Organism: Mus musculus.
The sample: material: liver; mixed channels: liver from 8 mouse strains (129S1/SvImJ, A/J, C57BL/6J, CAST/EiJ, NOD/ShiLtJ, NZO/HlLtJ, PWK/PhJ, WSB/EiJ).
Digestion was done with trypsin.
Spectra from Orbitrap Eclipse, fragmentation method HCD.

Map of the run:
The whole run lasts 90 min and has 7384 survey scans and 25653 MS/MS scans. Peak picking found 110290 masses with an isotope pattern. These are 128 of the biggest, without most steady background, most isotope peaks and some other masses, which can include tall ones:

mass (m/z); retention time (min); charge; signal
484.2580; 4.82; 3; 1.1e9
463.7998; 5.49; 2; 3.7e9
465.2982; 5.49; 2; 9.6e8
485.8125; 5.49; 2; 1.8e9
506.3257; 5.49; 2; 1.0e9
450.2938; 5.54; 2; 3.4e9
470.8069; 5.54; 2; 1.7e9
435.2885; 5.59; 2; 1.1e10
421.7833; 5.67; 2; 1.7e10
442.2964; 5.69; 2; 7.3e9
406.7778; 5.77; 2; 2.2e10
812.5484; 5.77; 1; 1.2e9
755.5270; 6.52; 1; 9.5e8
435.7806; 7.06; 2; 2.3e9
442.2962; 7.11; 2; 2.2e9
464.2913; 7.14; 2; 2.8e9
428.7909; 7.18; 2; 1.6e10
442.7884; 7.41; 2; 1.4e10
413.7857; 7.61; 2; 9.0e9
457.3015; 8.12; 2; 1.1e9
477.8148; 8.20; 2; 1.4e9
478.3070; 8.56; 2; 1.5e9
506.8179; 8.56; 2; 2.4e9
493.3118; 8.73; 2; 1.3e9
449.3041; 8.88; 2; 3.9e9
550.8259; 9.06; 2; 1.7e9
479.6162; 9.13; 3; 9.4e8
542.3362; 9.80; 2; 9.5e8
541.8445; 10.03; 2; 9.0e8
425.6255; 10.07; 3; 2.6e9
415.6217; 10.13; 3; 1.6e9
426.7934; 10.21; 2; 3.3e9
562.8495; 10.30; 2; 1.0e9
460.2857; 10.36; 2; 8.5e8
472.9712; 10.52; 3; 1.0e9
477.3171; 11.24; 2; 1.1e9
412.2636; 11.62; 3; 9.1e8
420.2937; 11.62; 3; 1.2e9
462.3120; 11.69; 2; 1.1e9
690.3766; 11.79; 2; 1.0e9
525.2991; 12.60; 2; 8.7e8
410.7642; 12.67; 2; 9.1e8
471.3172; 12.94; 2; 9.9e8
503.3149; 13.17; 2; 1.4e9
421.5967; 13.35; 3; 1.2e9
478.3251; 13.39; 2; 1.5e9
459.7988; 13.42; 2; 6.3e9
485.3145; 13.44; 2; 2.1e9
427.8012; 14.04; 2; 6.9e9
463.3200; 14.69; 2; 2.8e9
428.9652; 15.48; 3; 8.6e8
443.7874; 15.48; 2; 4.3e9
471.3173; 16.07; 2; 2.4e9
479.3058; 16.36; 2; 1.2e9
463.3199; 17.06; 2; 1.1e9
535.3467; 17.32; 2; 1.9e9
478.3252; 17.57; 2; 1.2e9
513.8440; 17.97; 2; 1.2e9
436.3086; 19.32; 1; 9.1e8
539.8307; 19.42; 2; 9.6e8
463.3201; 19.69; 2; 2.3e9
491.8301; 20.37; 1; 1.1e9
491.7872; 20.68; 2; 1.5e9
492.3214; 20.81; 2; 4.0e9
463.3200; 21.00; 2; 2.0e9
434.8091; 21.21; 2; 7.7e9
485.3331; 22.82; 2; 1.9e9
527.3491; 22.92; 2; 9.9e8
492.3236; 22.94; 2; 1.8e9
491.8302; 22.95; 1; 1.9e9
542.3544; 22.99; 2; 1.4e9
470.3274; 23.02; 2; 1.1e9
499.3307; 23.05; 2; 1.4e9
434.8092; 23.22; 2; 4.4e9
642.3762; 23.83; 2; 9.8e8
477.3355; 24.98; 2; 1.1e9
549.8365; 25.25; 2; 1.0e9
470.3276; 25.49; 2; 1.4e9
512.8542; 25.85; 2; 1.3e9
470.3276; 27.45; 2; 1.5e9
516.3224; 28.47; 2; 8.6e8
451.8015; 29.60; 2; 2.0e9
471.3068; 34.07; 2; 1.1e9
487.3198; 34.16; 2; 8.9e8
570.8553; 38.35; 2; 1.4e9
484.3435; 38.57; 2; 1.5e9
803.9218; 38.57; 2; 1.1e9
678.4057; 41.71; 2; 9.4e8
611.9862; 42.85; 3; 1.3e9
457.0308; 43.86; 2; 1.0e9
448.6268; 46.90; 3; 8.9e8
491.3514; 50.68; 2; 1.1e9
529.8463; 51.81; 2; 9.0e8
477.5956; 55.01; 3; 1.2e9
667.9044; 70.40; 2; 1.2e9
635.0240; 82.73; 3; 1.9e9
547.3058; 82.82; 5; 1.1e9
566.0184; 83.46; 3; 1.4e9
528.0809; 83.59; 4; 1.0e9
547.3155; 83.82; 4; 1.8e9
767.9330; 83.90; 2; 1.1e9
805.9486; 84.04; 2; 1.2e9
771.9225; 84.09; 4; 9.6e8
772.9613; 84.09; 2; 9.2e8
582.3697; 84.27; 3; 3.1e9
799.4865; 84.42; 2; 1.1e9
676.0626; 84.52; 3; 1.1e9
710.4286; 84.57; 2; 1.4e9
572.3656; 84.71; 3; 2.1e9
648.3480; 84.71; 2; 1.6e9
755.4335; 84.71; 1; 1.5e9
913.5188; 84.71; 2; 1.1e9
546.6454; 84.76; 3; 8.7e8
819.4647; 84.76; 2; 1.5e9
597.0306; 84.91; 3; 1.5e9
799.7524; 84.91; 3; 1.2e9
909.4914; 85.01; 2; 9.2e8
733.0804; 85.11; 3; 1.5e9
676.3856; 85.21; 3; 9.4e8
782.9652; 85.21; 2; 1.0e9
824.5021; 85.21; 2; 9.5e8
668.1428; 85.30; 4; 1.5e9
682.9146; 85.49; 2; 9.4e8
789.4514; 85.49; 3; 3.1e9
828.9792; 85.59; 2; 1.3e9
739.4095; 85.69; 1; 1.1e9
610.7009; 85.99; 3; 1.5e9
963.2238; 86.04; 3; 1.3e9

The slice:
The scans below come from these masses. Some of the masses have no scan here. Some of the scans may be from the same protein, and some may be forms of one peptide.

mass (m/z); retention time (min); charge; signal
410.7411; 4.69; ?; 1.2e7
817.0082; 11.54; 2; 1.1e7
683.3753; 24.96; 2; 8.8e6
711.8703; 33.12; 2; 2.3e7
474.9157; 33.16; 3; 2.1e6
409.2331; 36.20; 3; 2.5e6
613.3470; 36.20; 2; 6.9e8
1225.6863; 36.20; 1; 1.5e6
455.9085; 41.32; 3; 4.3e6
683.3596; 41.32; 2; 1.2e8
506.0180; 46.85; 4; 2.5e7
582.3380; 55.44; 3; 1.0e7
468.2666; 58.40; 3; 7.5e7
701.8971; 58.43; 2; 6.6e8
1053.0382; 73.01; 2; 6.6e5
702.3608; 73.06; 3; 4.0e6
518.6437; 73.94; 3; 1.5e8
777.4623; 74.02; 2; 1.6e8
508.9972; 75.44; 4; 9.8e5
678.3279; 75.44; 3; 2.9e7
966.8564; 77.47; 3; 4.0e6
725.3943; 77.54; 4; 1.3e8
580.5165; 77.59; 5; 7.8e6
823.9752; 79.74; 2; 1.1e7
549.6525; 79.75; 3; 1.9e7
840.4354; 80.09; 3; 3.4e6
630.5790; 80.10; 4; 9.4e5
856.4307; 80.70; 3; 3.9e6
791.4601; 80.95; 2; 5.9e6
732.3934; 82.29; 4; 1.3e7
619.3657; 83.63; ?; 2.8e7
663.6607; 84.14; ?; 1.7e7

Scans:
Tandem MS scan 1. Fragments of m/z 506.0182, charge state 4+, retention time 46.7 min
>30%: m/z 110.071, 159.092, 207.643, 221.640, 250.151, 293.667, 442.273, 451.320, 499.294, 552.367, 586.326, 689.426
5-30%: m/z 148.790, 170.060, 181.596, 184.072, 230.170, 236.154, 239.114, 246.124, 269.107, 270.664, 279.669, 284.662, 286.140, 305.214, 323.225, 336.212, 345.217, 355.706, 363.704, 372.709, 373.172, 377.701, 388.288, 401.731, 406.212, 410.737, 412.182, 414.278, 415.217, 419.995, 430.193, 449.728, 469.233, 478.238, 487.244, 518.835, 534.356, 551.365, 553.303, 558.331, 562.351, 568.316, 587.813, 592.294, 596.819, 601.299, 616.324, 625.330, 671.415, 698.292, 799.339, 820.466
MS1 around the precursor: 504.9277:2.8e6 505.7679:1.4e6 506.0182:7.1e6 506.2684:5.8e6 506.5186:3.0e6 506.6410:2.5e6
Peak assignments: 451.320 -> y1 +K(+304.21) | 552.367 -> y2 +T | 689.426 -> y3 +H | 345.217 -> y3(2+) | 820.466 -> y4 +M | 410.737 -> y4(2+) | 553.303 -> y7(2+) +GLD | 596.819 -> y8(2+) +S | 625.330 -> y9(2+) +G | 442.273 -> b1 +(+304.21)-H | 221.640 -> b1(2+) | 499.294 -> b2 +G | 250.151 -> b2(2+) | 586.326 -> b3 +S | 293.667 -> b3(2+) | 415.217 -> b5(2+) +WG | 487.244 -> b7(2+) +SG | 601.299 -> b9(2+) +LD | 534.356 -> y2-H2O | 671.415 -> y3-H2O | 336.212 -> y3-H2O(2+) | 401.731 -> y4-H2O(2+) | 587.813 -> y8-H2O(2+) | 616.324 -> y9-H2O(2+) | 568.316 -> b3-H2O | 284.662 -> b3-H2O(2+) | 377.701 -> b4-H2O(2+) | 406.212 -> b5-H2O(2+) | 449.728 -> b6-H2O(2+) | 478.238 -> b7-H2O(2+) | 592.294 -> b9-H2O(2+) | 414.278 -> a1 | 558.331 -> a3 | 239.114 -> internal HT | 269.107 -> internal MH | 286.140 -> internal GLD | 373.172 -> internal SGLD | 110.071 -> imm. H | 159.092 -> imm. W | 305.214 -> cleaved tag
Sequence: (+304.21)-HGSWGSGLDMHTK(+304.21) (0.99)

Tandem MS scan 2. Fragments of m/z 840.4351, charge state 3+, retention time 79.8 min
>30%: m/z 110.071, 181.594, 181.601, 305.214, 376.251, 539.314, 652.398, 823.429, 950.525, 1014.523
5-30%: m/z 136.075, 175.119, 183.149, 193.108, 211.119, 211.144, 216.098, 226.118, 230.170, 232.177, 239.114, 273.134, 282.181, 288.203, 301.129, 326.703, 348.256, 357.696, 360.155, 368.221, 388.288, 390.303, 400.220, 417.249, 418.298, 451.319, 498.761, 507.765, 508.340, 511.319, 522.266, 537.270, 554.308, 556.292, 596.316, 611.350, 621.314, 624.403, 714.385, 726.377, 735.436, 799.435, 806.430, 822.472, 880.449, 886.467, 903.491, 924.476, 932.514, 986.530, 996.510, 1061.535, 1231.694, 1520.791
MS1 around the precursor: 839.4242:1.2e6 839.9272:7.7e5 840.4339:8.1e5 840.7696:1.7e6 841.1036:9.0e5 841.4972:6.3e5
Peak assignments: 451.319 -> y1 +K(+304.21) | 508.340 -> y2 +G | 611.350 -> y3 +C | 726.377 -> y4 +D | 823.429 -> y5 +P | 924.476 -> y6 +T | 1061.535 -> y7 +H | 376.251 -> b1 +(+304.21)-A | 539.314 -> b2 +Y | 652.398 -> b3 +L | 799.435 -> b4 +M(+15.99) | 886.467 -> b5 +S | 1014.523 -> b6 +Q | 522.266 -> y7-H2O(2+) | 735.436 -> b4-CH4SO | 822.472 -> b5-CH4SO | 950.525 -> b6-CH4SO | 996.510 -> b6-H2O | 1231.694 -> b9-CH4SO | 348.256 -> a1 | 511.319 -> a2 | 624.403 -> a3 | 986.530 -> a6 | 183.149 -> internal PL-CO | 211.119 -> internal HT-CO | 211.144 -> internal PL | 216.098 -> internal SQ | 226.118 -> internal QP | 239.114 -> internal HT | 273.134 -> internal YH-CO | 282.181 -> internal PLA | 301.129 -> internal YH | 110.071 -> imm. H | 136.075 -> imm. Y | 305.214 -> cleaved tag
Sequence: (+304.21)-AYLM(+15.99)SQPLAYHTPDCGK(+304.21) (0.99)

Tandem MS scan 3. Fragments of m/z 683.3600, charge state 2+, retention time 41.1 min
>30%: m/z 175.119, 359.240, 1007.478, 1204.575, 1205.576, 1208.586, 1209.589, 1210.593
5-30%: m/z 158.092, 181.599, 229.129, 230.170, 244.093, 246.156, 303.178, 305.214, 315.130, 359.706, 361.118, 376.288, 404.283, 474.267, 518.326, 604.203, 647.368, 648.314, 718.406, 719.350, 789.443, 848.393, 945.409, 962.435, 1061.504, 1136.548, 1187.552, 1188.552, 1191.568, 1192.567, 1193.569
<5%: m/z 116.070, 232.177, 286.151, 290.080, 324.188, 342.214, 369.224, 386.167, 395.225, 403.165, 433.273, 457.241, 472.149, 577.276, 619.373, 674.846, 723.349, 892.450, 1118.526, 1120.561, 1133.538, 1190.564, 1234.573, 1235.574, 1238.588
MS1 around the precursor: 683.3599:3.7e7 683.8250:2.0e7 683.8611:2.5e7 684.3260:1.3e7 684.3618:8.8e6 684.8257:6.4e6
Peak assignments: 175.119 -> y1 +R | 246.156 -> y2 +A | 359.240 -> y3 +I | 474.267 -> y4 +D | 577.276 -> y5 +C | 648.314 -> y6 +A | 719.350 -> y7 +A | 848.393 -> y8 +E | 962.435 -> y9 +N | 404.283 -> b1 +(+304.21)-V | 518.326 -> b2 +N | 647.368 -> b3 +E | 718.406 -> b4 +A | 789.443 -> b5 +A | 892.450 -> b6 +C | 1007.478 -> b7 +D | 1120.561 -> b8 +I | 158.092 -> y1-NH3 | 229.129 -> y2-NH3 | 342.214 -> y3-NH3 | 457.241 -> y4-NH3 | 945.409 -> y9-NH3 | 376.288 -> a1 | 619.373 -> a3 | 674.846 -> p-NH3(2+) | 244.093 -> internal NE | 290.080 -> internal ACD | 315.130 -> internal NEA | 361.118 -> internal AACD | 386.167 -> internal NEAA | 403.165 -> internal ACDI | 305.214 -> cleaved tag
Sequence: (+304.21)-VNEAACDIAR (0.99)

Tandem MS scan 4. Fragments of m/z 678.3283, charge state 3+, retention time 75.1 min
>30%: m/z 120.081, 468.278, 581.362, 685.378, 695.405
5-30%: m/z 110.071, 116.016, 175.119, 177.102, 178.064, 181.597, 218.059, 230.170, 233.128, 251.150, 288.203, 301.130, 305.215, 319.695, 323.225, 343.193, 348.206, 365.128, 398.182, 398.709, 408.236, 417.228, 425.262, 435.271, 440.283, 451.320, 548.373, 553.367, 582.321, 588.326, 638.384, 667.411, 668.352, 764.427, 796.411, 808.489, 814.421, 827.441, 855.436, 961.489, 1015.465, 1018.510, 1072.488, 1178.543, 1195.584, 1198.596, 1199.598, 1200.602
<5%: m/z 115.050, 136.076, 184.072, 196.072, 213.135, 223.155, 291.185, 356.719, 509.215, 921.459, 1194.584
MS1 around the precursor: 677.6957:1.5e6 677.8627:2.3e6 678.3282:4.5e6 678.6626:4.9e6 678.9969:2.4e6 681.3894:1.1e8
Peak assignments: 175.119 -> y1 +R | 288.203 -> y2 +I | 425.262 -> y3 +H | 213.135 -> y3(2+) | 588.326 -> y4 +Y | 685.378 -> y5 +P | 343.193 -> y5(2+) | 814.421 -> y6 +E | 961.489 -> y7 +F | 1018.510 -> y8 +G | 1178.543 -> y9 +C(+57.02) | 468.278 -> b1 +(+304.21)-Y | 581.362 -> b2 +I | 638.384 -> b3 +G | 695.405 -> b4 +G | 855.436 -> b5 +C(+57.02) | 1015.465 -> b6 +C(+57.02) | 1072.488 -> b7 +G | 408.236 -> y3-NH3 | 668.352 -> y5-NH3 | 796.411 -> y6-H2O | 398.709 -> y6-H2O(2+) | 440.283 -> a1 | 553.367 -> a2 | 667.411 -> a4 | 827.441 -> a5 | 115.050 -> internal GG | 218.059 -> internal GC(+57.02) | 223.155 -> internal HI-CO | 251.150 -> internal HI | 301.130 -> internal YH | 365.128 -> internal C(+57.02)GF | 398.182 -> internal PYH | 110.071 -> imm. H | 120.081 -> imm. F | 136.076 -> imm. Y | 305.215 -> cleaved tag
Sequence: (+304.21)-YIGGC(+57.02)C(+57.02)GFEPYHIR (0.99)

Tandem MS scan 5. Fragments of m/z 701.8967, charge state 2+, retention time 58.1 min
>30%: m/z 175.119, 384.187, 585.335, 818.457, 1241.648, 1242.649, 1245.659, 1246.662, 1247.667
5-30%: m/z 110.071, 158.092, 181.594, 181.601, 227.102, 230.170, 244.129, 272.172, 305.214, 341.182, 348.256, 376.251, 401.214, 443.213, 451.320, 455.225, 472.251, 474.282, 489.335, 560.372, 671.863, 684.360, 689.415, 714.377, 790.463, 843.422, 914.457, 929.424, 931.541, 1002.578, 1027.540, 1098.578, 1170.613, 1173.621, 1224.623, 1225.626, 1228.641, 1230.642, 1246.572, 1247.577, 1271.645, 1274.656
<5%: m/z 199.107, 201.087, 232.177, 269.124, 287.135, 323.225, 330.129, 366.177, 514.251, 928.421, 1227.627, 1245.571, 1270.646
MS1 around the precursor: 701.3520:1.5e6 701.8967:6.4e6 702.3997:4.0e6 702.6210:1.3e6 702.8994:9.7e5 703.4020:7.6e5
Peak assignments: 175.119 -> y1 +R | 401.214 -> y3 +PE | 472.251 -> y4 +A | 585.335 -> y5 +L | 714.377 -> y6 +E | 843.422 -> y7 +E | 914.457 -> y8 +A | 1027.540 -> y9 +I | 376.251 -> b1 +(+304.21)-A | 489.335 -> b2 +I | 560.372 -> b3 +A | 689.415 -> b4 +E | 818.457 -> b5 +E | 931.541 -> b6 +L | 1002.578 -> b7 +A | 158.092 -> y1-NH3 | 287.135 -> y2-NH3 | 384.187 -> y3-NH3 | 455.225 -> y4-NH3 | 348.256 -> a1 | 790.463 -> a5 | 199.107 -> internal PE-CO | 201.087 -> internal AE | 227.102 -> internal PE | 330.129 -> internal AEE | 443.213 -> internal IAEE | 305.214 -> cleaved tag
Sequence: (+304.21)-AIAEELAPER (0.99)

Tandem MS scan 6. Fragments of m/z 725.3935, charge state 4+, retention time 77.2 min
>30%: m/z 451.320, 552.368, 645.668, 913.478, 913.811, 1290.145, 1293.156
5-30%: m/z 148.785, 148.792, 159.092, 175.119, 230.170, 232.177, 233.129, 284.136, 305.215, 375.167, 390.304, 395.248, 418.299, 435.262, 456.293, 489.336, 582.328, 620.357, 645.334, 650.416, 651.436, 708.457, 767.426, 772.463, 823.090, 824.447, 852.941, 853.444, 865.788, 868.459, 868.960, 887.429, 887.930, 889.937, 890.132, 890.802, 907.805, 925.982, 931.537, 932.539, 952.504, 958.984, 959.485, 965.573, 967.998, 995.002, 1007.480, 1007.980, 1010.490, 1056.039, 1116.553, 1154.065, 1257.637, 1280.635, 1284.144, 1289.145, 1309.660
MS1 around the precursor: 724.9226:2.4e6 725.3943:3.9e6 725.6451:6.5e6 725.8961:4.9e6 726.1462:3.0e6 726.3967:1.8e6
Peak assignments: 451.320 -> y1 +K(+304.21) | 552.368 -> y2 +T | 651.436 -> y3 +V | 708.457 -> y4 +G | 965.573 -> y6 +AW | 868.459 -> y13(2+) | 418.299 -> b1 +(+304.21)-I | 489.336 -> b2 +A | 395.248 -> b5(2+) +SGR | 582.328 -> b8(2+) +PYN | 645.334 -> b15(3+) | 772.463 -> b5-NH3 | 435.262 -> b6-NH3(2+) | 852.941 -> b13-NH3(2+) | 958.984 -> b15-NH3(2+) | 390.304 -> a1 | 375.167 -> internal PYN | 159.092 -> imm. W | 305.215 -> cleaved tag | 853.444 -> b13-NH3(2+) isotope | 868.960 -> y13(2+) isotope | 959.485 -> b15-NH3(2+) isotope
Sequence: (+304.21)-IASGRPYNPSMSRPDAWGVTK(+304.21) (0.90)

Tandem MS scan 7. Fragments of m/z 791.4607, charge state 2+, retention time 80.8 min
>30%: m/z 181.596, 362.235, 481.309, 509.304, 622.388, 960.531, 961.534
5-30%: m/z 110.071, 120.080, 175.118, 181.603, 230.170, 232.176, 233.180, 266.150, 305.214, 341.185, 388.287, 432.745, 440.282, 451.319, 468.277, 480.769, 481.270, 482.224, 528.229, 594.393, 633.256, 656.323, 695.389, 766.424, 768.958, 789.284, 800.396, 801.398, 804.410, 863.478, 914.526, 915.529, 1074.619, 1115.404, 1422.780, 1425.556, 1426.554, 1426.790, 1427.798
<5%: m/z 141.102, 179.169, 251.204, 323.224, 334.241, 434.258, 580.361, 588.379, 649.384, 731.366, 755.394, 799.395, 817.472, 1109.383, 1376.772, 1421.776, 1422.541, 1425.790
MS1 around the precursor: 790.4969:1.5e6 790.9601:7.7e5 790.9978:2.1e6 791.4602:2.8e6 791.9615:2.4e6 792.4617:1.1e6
Peak assignments: 451.319 -> y1 +K(+304.21) | 580.361 -> y2 +E | 695.389 -> y3 +S(+27.99) | 766.424 -> y4 +A | 863.478 -> y5 +P | 960.531 -> y6 +P | 480.769 -> y6(2+) | 362.235 -> b1 +(+304.21)-G | 509.304 -> b2 +F | 622.388 -> b3 +L | 334.241 -> a1 | 481.309 -> a2 | 594.393 -> a3 | 266.150 -> internal PPA | 120.080 -> imm. F | 305.214 -> cleaved tag
Sequence: (+304.21)-GFLPPAS(+27.99)EK(+304.21) (0.80)

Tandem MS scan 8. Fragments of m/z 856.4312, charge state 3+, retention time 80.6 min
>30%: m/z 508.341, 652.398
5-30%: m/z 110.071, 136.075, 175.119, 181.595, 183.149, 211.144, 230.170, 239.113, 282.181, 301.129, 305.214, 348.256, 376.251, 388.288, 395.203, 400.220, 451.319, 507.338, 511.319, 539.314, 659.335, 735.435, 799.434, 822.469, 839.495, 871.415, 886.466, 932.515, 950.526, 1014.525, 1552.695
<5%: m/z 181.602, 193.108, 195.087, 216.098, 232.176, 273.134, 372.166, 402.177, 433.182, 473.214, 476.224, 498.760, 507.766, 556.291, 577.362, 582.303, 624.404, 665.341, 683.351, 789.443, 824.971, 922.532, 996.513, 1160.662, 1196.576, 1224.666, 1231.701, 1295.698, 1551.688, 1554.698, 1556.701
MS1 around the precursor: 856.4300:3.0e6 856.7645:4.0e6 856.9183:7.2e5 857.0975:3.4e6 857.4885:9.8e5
Against scan 2, the neutral mass is about 47.99 Da heavier. The peaks in common include that scan's b1, b2, b3, b4, b5, b6, y1 and y2. Shifted by that mass: scan 2's y3 to 659.335, y5 to 871.415.
Peak assignments: 451.319 -> y1 +K(+304.21) | 508.341 -> y2 +G | 659.335 -> y3 +C(+47.98) | 871.415 -> y5 +PD | 376.251 -> b1 +(+304.21)-A | 539.314 -> b2 +Y | 652.398 -> b3 +L | 799.434 -> b4 +M(+15.99) | 886.466 -> b5 +S | 1014.525 -> b6 +Q | 1224.666 -> b8 +PL | 1295.698 -> b9 +A | 735.435 -> b4-CH4SO | 822.469 -> b5-CH4SO | 950.526 -> b6-CH4SO | 996.513 -> b6-H2O | 1160.662 -> b8-CH4SO | 1231.701 -> b9-CH4SO | 348.256 -> a1 | 511.319 -> a2 | 624.404 -> a3 | 183.149 -> internal PL-CO | 211.144 -> internal PL | 216.098 -> internal SQ | 239.113 -> internal HT | 273.134 -> internal YH-CO | 282.181 -> internal PLA | 301.129 -> internal YH | 372.166 -> internal AYH | 402.177 -> internal YHT | 473.214 -> internal AYHT | 582.303 -> internal PLAYH | 683.351 -> internal PLAYHT | 110.071 -> imm. H | 136.075 -> imm. Y | 305.214 -> cleaved tag
Sequence: (+304.21)-AYLM(+15.99)SQPLAYHTPDC(+47.98)GK(+304.21) (0.90)

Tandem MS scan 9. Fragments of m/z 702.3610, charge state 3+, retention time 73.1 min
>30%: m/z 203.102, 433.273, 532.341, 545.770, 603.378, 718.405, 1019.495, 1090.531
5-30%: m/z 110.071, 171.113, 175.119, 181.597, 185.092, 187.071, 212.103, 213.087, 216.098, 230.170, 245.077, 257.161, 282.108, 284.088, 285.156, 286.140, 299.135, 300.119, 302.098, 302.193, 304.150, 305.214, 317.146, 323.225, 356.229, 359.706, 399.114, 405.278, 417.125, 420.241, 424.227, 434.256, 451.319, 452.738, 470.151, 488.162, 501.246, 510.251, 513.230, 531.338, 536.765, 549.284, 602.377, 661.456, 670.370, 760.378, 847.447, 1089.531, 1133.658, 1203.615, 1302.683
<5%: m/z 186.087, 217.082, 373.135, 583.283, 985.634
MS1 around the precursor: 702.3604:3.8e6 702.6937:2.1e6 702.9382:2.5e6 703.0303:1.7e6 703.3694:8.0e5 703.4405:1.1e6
Peak assignments: 203.102 -> y2 +PS | 304.150 -> y3 +T | 433.273 -> b1 +(+304.21)-Q | 532.341 -> b2 +V | 603.378 -> b3 +A | 718.405 -> b4 +D | 847.447 -> b5 +E | 1019.495 -> b7 +GD | 1090.531 -> b8 +A | 1203.615 -> b9 +L | 1302.683 -> b10 +V | 185.092 -> y2-H2O | 286.140 -> y3-H2O | 405.278 -> a1 | 171.113 -> internal VA | 186.087 -> internal AGG | 187.071 -> internal AD | 216.098 -> internal SQ | 217.082 -> internal DE-CO | 245.077 -> internal DE | 284.088 -> internal DEG-H2O | 285.156 -> internal VAGG | 299.135 -> internal SQT-H2O | 302.098 -> internal DEG | 317.146 -> internal SQT | 373.135 -> internal ADEG | 417.125 -> internal DEGD | 305.214 -> cleaved tag
Sequence: (+304.21)-QVADEGDALVAGGVSQTPS (0.99)

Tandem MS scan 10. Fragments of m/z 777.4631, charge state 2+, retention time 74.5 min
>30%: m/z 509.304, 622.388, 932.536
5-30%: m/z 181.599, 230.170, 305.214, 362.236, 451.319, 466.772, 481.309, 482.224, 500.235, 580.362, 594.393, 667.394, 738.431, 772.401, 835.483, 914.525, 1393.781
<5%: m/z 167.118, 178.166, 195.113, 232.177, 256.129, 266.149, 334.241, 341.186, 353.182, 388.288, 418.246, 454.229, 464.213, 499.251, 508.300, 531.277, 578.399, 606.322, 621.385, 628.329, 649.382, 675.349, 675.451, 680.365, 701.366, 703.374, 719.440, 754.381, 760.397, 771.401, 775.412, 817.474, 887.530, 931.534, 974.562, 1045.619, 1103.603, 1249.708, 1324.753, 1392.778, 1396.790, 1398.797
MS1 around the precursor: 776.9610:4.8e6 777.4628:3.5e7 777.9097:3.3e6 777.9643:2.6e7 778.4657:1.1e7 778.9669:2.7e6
Peak assignments: 451.319 -> y1 +K(+304.21) | 580.362 -> y2 +E | 667.394 -> y3 +S | 738.431 -> y4 +A | 835.483 -> y5 +P | 418.246 -> y5(2+) | 932.536 -> y6 +P | 466.772 -> y6(2+) | 1045.619 -> y7 +L | 362.236 -> b1 +(+304.21)-G | 509.304 -> b2 +F | 622.388 -> b3 +L | 719.440 -> b4 +P | 887.530 -> b6 +PA | 974.562 -> b7 +S | 1103.603 -> b8 +E | 649.382 -> y3-H2O | 817.474 -> y5-H2O | 914.525 -> y6-H2O | 334.241 -> a1 | 481.309 -> a2 | 594.393 -> a3 | 167.118 -> internal PP-CO | 195.113 -> internal PP | 256.129 -> internal PAS | 266.149 -> internal PPA | 353.182 -> internal PPAS | 482.224 -> internal PPASE | 305.214 -> cleaved tag
Sequence: (+304.21)-GFLPPASEK(+304.21) (0.99)

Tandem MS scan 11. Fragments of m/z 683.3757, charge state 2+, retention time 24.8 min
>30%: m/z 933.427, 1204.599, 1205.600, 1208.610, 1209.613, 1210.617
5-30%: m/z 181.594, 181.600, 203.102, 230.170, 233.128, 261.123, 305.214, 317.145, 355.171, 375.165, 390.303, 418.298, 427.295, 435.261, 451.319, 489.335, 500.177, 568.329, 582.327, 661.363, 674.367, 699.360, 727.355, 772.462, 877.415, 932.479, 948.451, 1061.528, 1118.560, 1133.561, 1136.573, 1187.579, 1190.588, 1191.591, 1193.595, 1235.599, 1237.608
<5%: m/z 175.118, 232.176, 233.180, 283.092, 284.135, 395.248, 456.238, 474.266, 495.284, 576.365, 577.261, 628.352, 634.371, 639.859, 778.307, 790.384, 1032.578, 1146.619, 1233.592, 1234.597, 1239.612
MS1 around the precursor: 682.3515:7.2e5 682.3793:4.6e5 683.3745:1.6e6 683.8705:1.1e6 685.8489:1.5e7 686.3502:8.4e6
Compared with scan 6, this peptide measures about 1532.81 Da lighter. Shared peaks include that scan's b1, b2, b5(2+) and b8(2+).
Peak assignments: 203.102 -> y2 +PS | 317.145 -> y3 +N | 577.261 -> y5 +PY | 790.384 -> y7 +GR | 877.415 -> y8 +S | 948.451 -> y9 +A | 418.298 -> b1 +(+304.21)-I | 489.335 -> b2 +A | 576.365 -> b3 +S | 395.248 -> b5(2+) +GR | 582.327 -> b8(2+) +PYN | 772.462 -> b5-NH3 | 435.261 -> b6-NH3(2+) | 1032.578 -> b7-NH3 | 1146.619 -> b8-NH3 | 390.303 -> a1 | 674.367 -> p-H2O(2+) | 305.214 -> cleaved tag
Sequence: (+304.21)-IASGRPYNPS (0.99)

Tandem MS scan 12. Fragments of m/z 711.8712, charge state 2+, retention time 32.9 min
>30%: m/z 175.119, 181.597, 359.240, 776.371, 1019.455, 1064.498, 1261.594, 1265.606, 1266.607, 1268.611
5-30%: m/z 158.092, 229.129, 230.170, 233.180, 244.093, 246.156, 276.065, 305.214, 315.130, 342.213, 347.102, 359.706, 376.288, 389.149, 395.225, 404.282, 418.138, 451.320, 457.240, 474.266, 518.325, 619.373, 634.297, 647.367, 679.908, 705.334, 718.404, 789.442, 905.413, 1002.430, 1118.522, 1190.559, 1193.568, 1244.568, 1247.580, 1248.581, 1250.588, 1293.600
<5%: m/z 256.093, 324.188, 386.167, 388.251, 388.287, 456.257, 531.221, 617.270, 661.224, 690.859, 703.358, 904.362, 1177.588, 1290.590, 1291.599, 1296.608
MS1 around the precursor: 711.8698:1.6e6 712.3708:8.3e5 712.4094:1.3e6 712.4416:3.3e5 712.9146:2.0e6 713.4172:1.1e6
Relative to scan 3, the neutral mass is about 57.02 Da heavier. Recurring here: that scan's b2, b3, b4, b5, y1, y2, y3 and y4. Shifted by that mass: that scan's b7 to 1064.498, b8 to 1177.588, y5 to 634.297, y6 to 705.334, y7 to 776.371.
Peak assignments: 175.119 -> y1 +R | 246.156 -> y2 +A | 359.240 -> y3 +I | 474.266 -> y4 +D | 634.297 -> y5 +C(+57.02) | 705.334 -> y6 +A | 776.371 -> y7 +A | 905.413 -> y8 +E | 1019.455 -> y9 +N | 404.282 -> b1 +(+304.21)-V | 518.325 -> b2 +N | 647.367 -> b3 +E | 718.404 -> b4 +A | 789.442 -> b5 +A | 1064.498 -> b7 +C(+57.02)D | 1177.588 -> b8 +I | 158.092 -> y1-NH3 | 229.129 -> y2-NH3 | 342.213 -> y3-NH3 | 456.257 -> y4-H2O | 457.240 -> y4-NH3 | 617.270 -> y5-NH3 | 1002.430 -> y9-NH3 | 376.288 -> a1 | 619.373 -> a3 | 703.358 -> p-NH3(2+) | 244.093 -> internal NE | 276.065 -> internal C(+57.02)D | 315.130 -> internal NEA | 347.102 -> internal AC(+57.02)D | 386.167 -> internal NEAA | 389.149 -> internal C(+57.02)DI | 418.138 -> internal AAC(+57.02)D | 305.214 -> cleaved tag
Sequence: (+304.21)-VNEAAC(+57.02)DIAR (0.99)

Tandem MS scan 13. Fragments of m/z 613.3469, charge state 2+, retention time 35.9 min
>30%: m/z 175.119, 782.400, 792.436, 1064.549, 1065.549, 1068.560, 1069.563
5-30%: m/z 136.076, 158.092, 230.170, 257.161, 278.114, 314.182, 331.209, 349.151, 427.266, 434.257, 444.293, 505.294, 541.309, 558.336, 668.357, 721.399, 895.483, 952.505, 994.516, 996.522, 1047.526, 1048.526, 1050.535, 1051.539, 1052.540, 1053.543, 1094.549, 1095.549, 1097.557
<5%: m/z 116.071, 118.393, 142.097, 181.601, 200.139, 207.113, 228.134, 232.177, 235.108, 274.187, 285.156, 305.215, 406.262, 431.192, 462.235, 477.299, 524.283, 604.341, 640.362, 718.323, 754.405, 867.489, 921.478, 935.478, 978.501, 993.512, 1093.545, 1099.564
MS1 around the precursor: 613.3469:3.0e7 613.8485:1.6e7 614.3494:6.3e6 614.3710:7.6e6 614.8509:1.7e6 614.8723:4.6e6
Peak assignments: 175.119 -> y1 +R | 274.187 -> y2 +V | 331.209 -> y3 +G | 444.293 -> y4 +L | 558.336 -> y5 +N | 721.399 -> y6 +Y | 792.436 -> y7 +A | 434.257 -> b1 +(+304.21)-E | 505.294 -> b2 +A | 668.357 -> b3 +Y | 782.400 -> b4 +N | 895.483 -> b5 +L | 952.505 -> b6 +G | 158.092 -> y1-NH3 | 257.161 -> y2-NH3 | 314.182 -> y3-NH3 | 427.266 -> y4-NH3 | 541.309 -> y5-NH3 | 935.478 -> b6-NH3 | 406.262 -> a1 | 477.299 -> a2 | 640.362 -> a3 | 754.405 -> a4 | 867.489 -> a5 | 604.341 -> p-H2O(2+) | 285.156 -> internal NLG | 349.151 -> internal AYN | 462.235 -> internal AYNL | 136.076 -> imm. Y | 305.215 -> cleaved tag
Sequence: (+304.21)-EAYNLGVR (0.99)

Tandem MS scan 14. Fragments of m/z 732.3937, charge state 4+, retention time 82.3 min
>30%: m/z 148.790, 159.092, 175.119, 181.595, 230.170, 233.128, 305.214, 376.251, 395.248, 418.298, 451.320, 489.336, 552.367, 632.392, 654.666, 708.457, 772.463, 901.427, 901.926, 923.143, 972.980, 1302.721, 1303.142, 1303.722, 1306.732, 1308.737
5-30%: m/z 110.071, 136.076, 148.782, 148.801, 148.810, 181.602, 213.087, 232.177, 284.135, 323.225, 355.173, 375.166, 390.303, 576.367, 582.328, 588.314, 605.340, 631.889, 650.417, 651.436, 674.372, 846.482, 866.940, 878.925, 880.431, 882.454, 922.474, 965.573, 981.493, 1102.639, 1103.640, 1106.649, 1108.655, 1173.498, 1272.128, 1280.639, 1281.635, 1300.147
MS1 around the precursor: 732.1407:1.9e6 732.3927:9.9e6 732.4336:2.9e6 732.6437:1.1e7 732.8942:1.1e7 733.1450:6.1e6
Compared with scan 6, the neutral mass is about 28.00 Da heavier. The peaks in common include scan 6's b2, b5(2+), b8(2+), y1, y2, y3, y4 and y6. Shifted by that mass, divided by the ion's charge: that scan's b15(3+) to 654.666, y13(2+) to 882.454.
Peak assignments: 451.320 -> y1 +K(+304.21) | 552.367 -> y2 +T | 651.436 -> y3 +V | 708.457 -> y4 +G | 965.573 -> y6 +AW | 882.454 -> y13(2+) | 418.298 -> b1 +(+304.21)-I | 489.336 -> b2 +A | 576.367 -> b3 +S | 395.248 -> b5(2+) +GR | 582.328 -> b8(2+) +PYN | 674.372 -> b10(2+) +PS | 981.493 -> b15(2+) | 654.666 -> b15(3+) | 772.463 -> b5-NH3 | 866.940 -> b13-NH3(2+) | 972.980 -> b15-NH3(2+) | 390.303 -> a1 | 375.166 -> internal PYN | 136.076 -> imm. Y | 159.092 -> imm. W | 305.214 -> cleaved tag
Sequence: (+304.21)-IASGRPYNPSMS(+27.99)RPDAWGVTK(+304.21) (0.75) or (+304.21)-IASGRPYNPS(+27.99)MSRPDAWGVTK(+304.21) (0.05)
The site of the modification is ambiguous.

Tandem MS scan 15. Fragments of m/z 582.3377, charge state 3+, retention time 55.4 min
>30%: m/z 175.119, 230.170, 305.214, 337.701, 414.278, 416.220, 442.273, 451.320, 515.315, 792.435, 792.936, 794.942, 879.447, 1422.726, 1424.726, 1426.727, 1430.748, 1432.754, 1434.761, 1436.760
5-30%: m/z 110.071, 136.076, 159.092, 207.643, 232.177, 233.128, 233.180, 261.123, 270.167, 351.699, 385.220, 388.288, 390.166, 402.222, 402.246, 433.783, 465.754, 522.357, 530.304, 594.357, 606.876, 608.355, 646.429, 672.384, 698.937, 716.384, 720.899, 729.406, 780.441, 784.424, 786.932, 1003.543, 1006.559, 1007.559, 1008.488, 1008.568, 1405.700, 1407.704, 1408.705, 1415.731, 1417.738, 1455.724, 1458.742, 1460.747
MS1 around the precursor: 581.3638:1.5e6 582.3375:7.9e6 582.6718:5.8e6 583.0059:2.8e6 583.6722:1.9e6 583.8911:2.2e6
Peak assignments: 175.119 -> y1 +R | 402.246 -> y3 +NL | 530.304 -> y4 +Q | 716.384 -> y5 +W | 879.447 -> y6 +Y | 1008.488 -> y7 +E | 433.783 -> b2(2+) +(+304.21)-K(+304.21)E | 515.315 -> b3(2+) +Y | 608.355 -> b4(2+) +W | 672.384 -> b5(2+) +Q | 729.406 -> b6(2+) +N | 385.220 -> y3-NH3 | 720.899 -> b6-NH3(2+) | 136.076 -> imm. Y | 159.092 -> imm. W | 305.214 -> cleaved tag
Sequence: (+304.21)-K(+304.21)EYWQNLR (0.99)

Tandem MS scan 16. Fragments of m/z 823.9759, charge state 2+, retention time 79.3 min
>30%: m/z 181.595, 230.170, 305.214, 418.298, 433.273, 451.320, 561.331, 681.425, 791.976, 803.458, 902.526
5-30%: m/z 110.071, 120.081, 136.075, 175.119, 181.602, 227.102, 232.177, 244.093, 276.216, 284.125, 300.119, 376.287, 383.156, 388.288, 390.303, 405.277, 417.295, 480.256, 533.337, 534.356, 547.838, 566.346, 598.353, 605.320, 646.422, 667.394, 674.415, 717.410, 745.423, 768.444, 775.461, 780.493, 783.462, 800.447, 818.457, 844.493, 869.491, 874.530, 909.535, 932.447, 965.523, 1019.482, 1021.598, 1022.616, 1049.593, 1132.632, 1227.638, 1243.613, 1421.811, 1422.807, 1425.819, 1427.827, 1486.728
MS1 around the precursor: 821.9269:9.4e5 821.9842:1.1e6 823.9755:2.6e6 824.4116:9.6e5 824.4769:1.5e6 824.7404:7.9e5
Peak assignments: 451.320 -> y1 +K(+304.21) | 598.353 -> y2 +M(+15.99) | 745.423 -> y3 +F | 844.493 -> y4 +V | 433.273 -> b1 +(+304.21)-Q | 561.331 -> b2 +Q | 674.415 -> b3 +L | 803.458 -> b4 +E | 902.526 -> b5 +V | 1049.593 -> b6 +F | 534.356 -> y2-CH4SO | 681.425 -> y3-CH4SO | 780.493 -> y4-CH4SO | 909.535 -> y5-CH4SO | 1022.616 -> y6-CH4SO | 1132.632 -> b7-CH4SO | 405.277 -> a1 | 533.337 -> a2 | 646.422 -> a3 | 775.461 -> a4 | 874.530 -> a5 | 1021.598 -> a6 | 791.976 -> p-CH4SO(2+) | 120.081 -> imm. F | 305.214 -> cleaved tag
Sequence: (+304.21)-QQLEVFM(+15.99)K(+304.21) (0.99)

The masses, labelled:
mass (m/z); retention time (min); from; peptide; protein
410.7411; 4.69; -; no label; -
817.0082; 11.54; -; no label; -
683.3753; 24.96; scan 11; (+304.21)-IASGRPYNPS; Bhmt
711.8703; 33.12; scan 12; (+304.21)-VNEAAC(+57.02)DIAR; Bhmt
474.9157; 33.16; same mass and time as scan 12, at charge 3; (+304.21)-VNEAAC(+57.02)DIAR; Bhmt
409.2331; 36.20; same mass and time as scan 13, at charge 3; (+304.21)-EAYNLGVR; Bhmt
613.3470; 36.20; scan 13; (+304.21)-EAYNLGVR; Bhmt
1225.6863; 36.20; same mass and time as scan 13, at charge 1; (+304.21)-EAYNLGVR; Bhmt
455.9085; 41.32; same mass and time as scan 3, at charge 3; (+304.21)-VNEAACDIAR; Bhmt
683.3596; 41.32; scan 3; (+304.21)-VNEAACDIAR; Bhmt
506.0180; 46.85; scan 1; (+304.21)-HGSWGSGLDMHTK(+304.21); Bhmt
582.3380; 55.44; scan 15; (+304.21)-K(+304.21)EYWQNLR; Bhmt
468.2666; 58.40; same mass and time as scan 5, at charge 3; (+304.21)-AIAEELAPER; Bhmt (or a close relative)
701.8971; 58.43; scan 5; (+304.21)-AIAEELAPER; Bhmt (or a close relative)
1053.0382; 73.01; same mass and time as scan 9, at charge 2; (+304.21)-QVADEGDALVAGGVSQTPS; Bhmt
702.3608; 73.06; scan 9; (+304.21)-QVADEGDALVAGGVSQTPS; Bhmt
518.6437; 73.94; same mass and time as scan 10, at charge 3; (+304.21)-GFLPPASEK(+304.21); Bhmt (or a close relative)
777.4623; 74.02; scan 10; (+304.21)-GFLPPASEK(+304.21); Bhmt (or a close relative)
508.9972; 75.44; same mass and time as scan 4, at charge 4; (+304.21)-YIGGC(+57.02)C(+57.02)GFEPYHIR; Bhmt (or a close relative)
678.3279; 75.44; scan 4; (+304.21)-YIGGC(+57.02)C(+57.02)GFEPYHIR; Bhmt (or a close relative)
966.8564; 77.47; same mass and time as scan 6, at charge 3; (+304.21)-IASGRPYNPSMSRPDAWGVTK(+304.21); Bhmt
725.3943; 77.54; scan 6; (+304.21)-IASGRPYNPSMSRPDAWGVTK(+304.21); Bhmt
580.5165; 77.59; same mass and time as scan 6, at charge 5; (+304.21)-IASGRPYNPSMSRPDAWGVTK(+304.21); Bhmt
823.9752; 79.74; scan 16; (+304.21)-QQLEVFM(+15.99)K(+304.21); Bhmt
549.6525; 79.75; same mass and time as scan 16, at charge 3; (+304.21)-QQLEVFM(+15.99)K(+304.21); Bhmt
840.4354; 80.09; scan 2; (+304.21)-AYLM(+15.99)SQPLAYHTPDCGK(+304.21); Bhmt
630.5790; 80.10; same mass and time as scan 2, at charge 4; (+304.21)-AYLM(+15.99)SQPLAYHTPDCGK(+304.21); Bhmt
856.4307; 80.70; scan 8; (+304.21)-AYLM(+15.99)SQPLAYHTPDC(+47.98)GK(+304.21); Bhmt
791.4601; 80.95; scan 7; (+304.21)-GFLPPAS(+27.99)EK(+304.21) (uncertain); Bhmt (or a close relative), if the peptide is right
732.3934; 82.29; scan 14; (+304.21)-IASGRPYNPSMS(+27.99)RPDAWGVTK(+304.21) (site uncertain); Bhmt
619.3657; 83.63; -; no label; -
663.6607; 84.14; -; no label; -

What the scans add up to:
- Scans 1, 2, 3, 4, 5, 6, 8, 9, 10, 11, 12, 13, 14, 15 and 16: 12 peptides of Betaine--homocysteine S-methyltransferase 1 (Bhmt, O35490). These scans cover residues 99-127, 143-150, 242-258, 287-340 and 349-377 of its 407 residues. 3 of the peptides could also come from a close relative. Scan 7 may belong here too.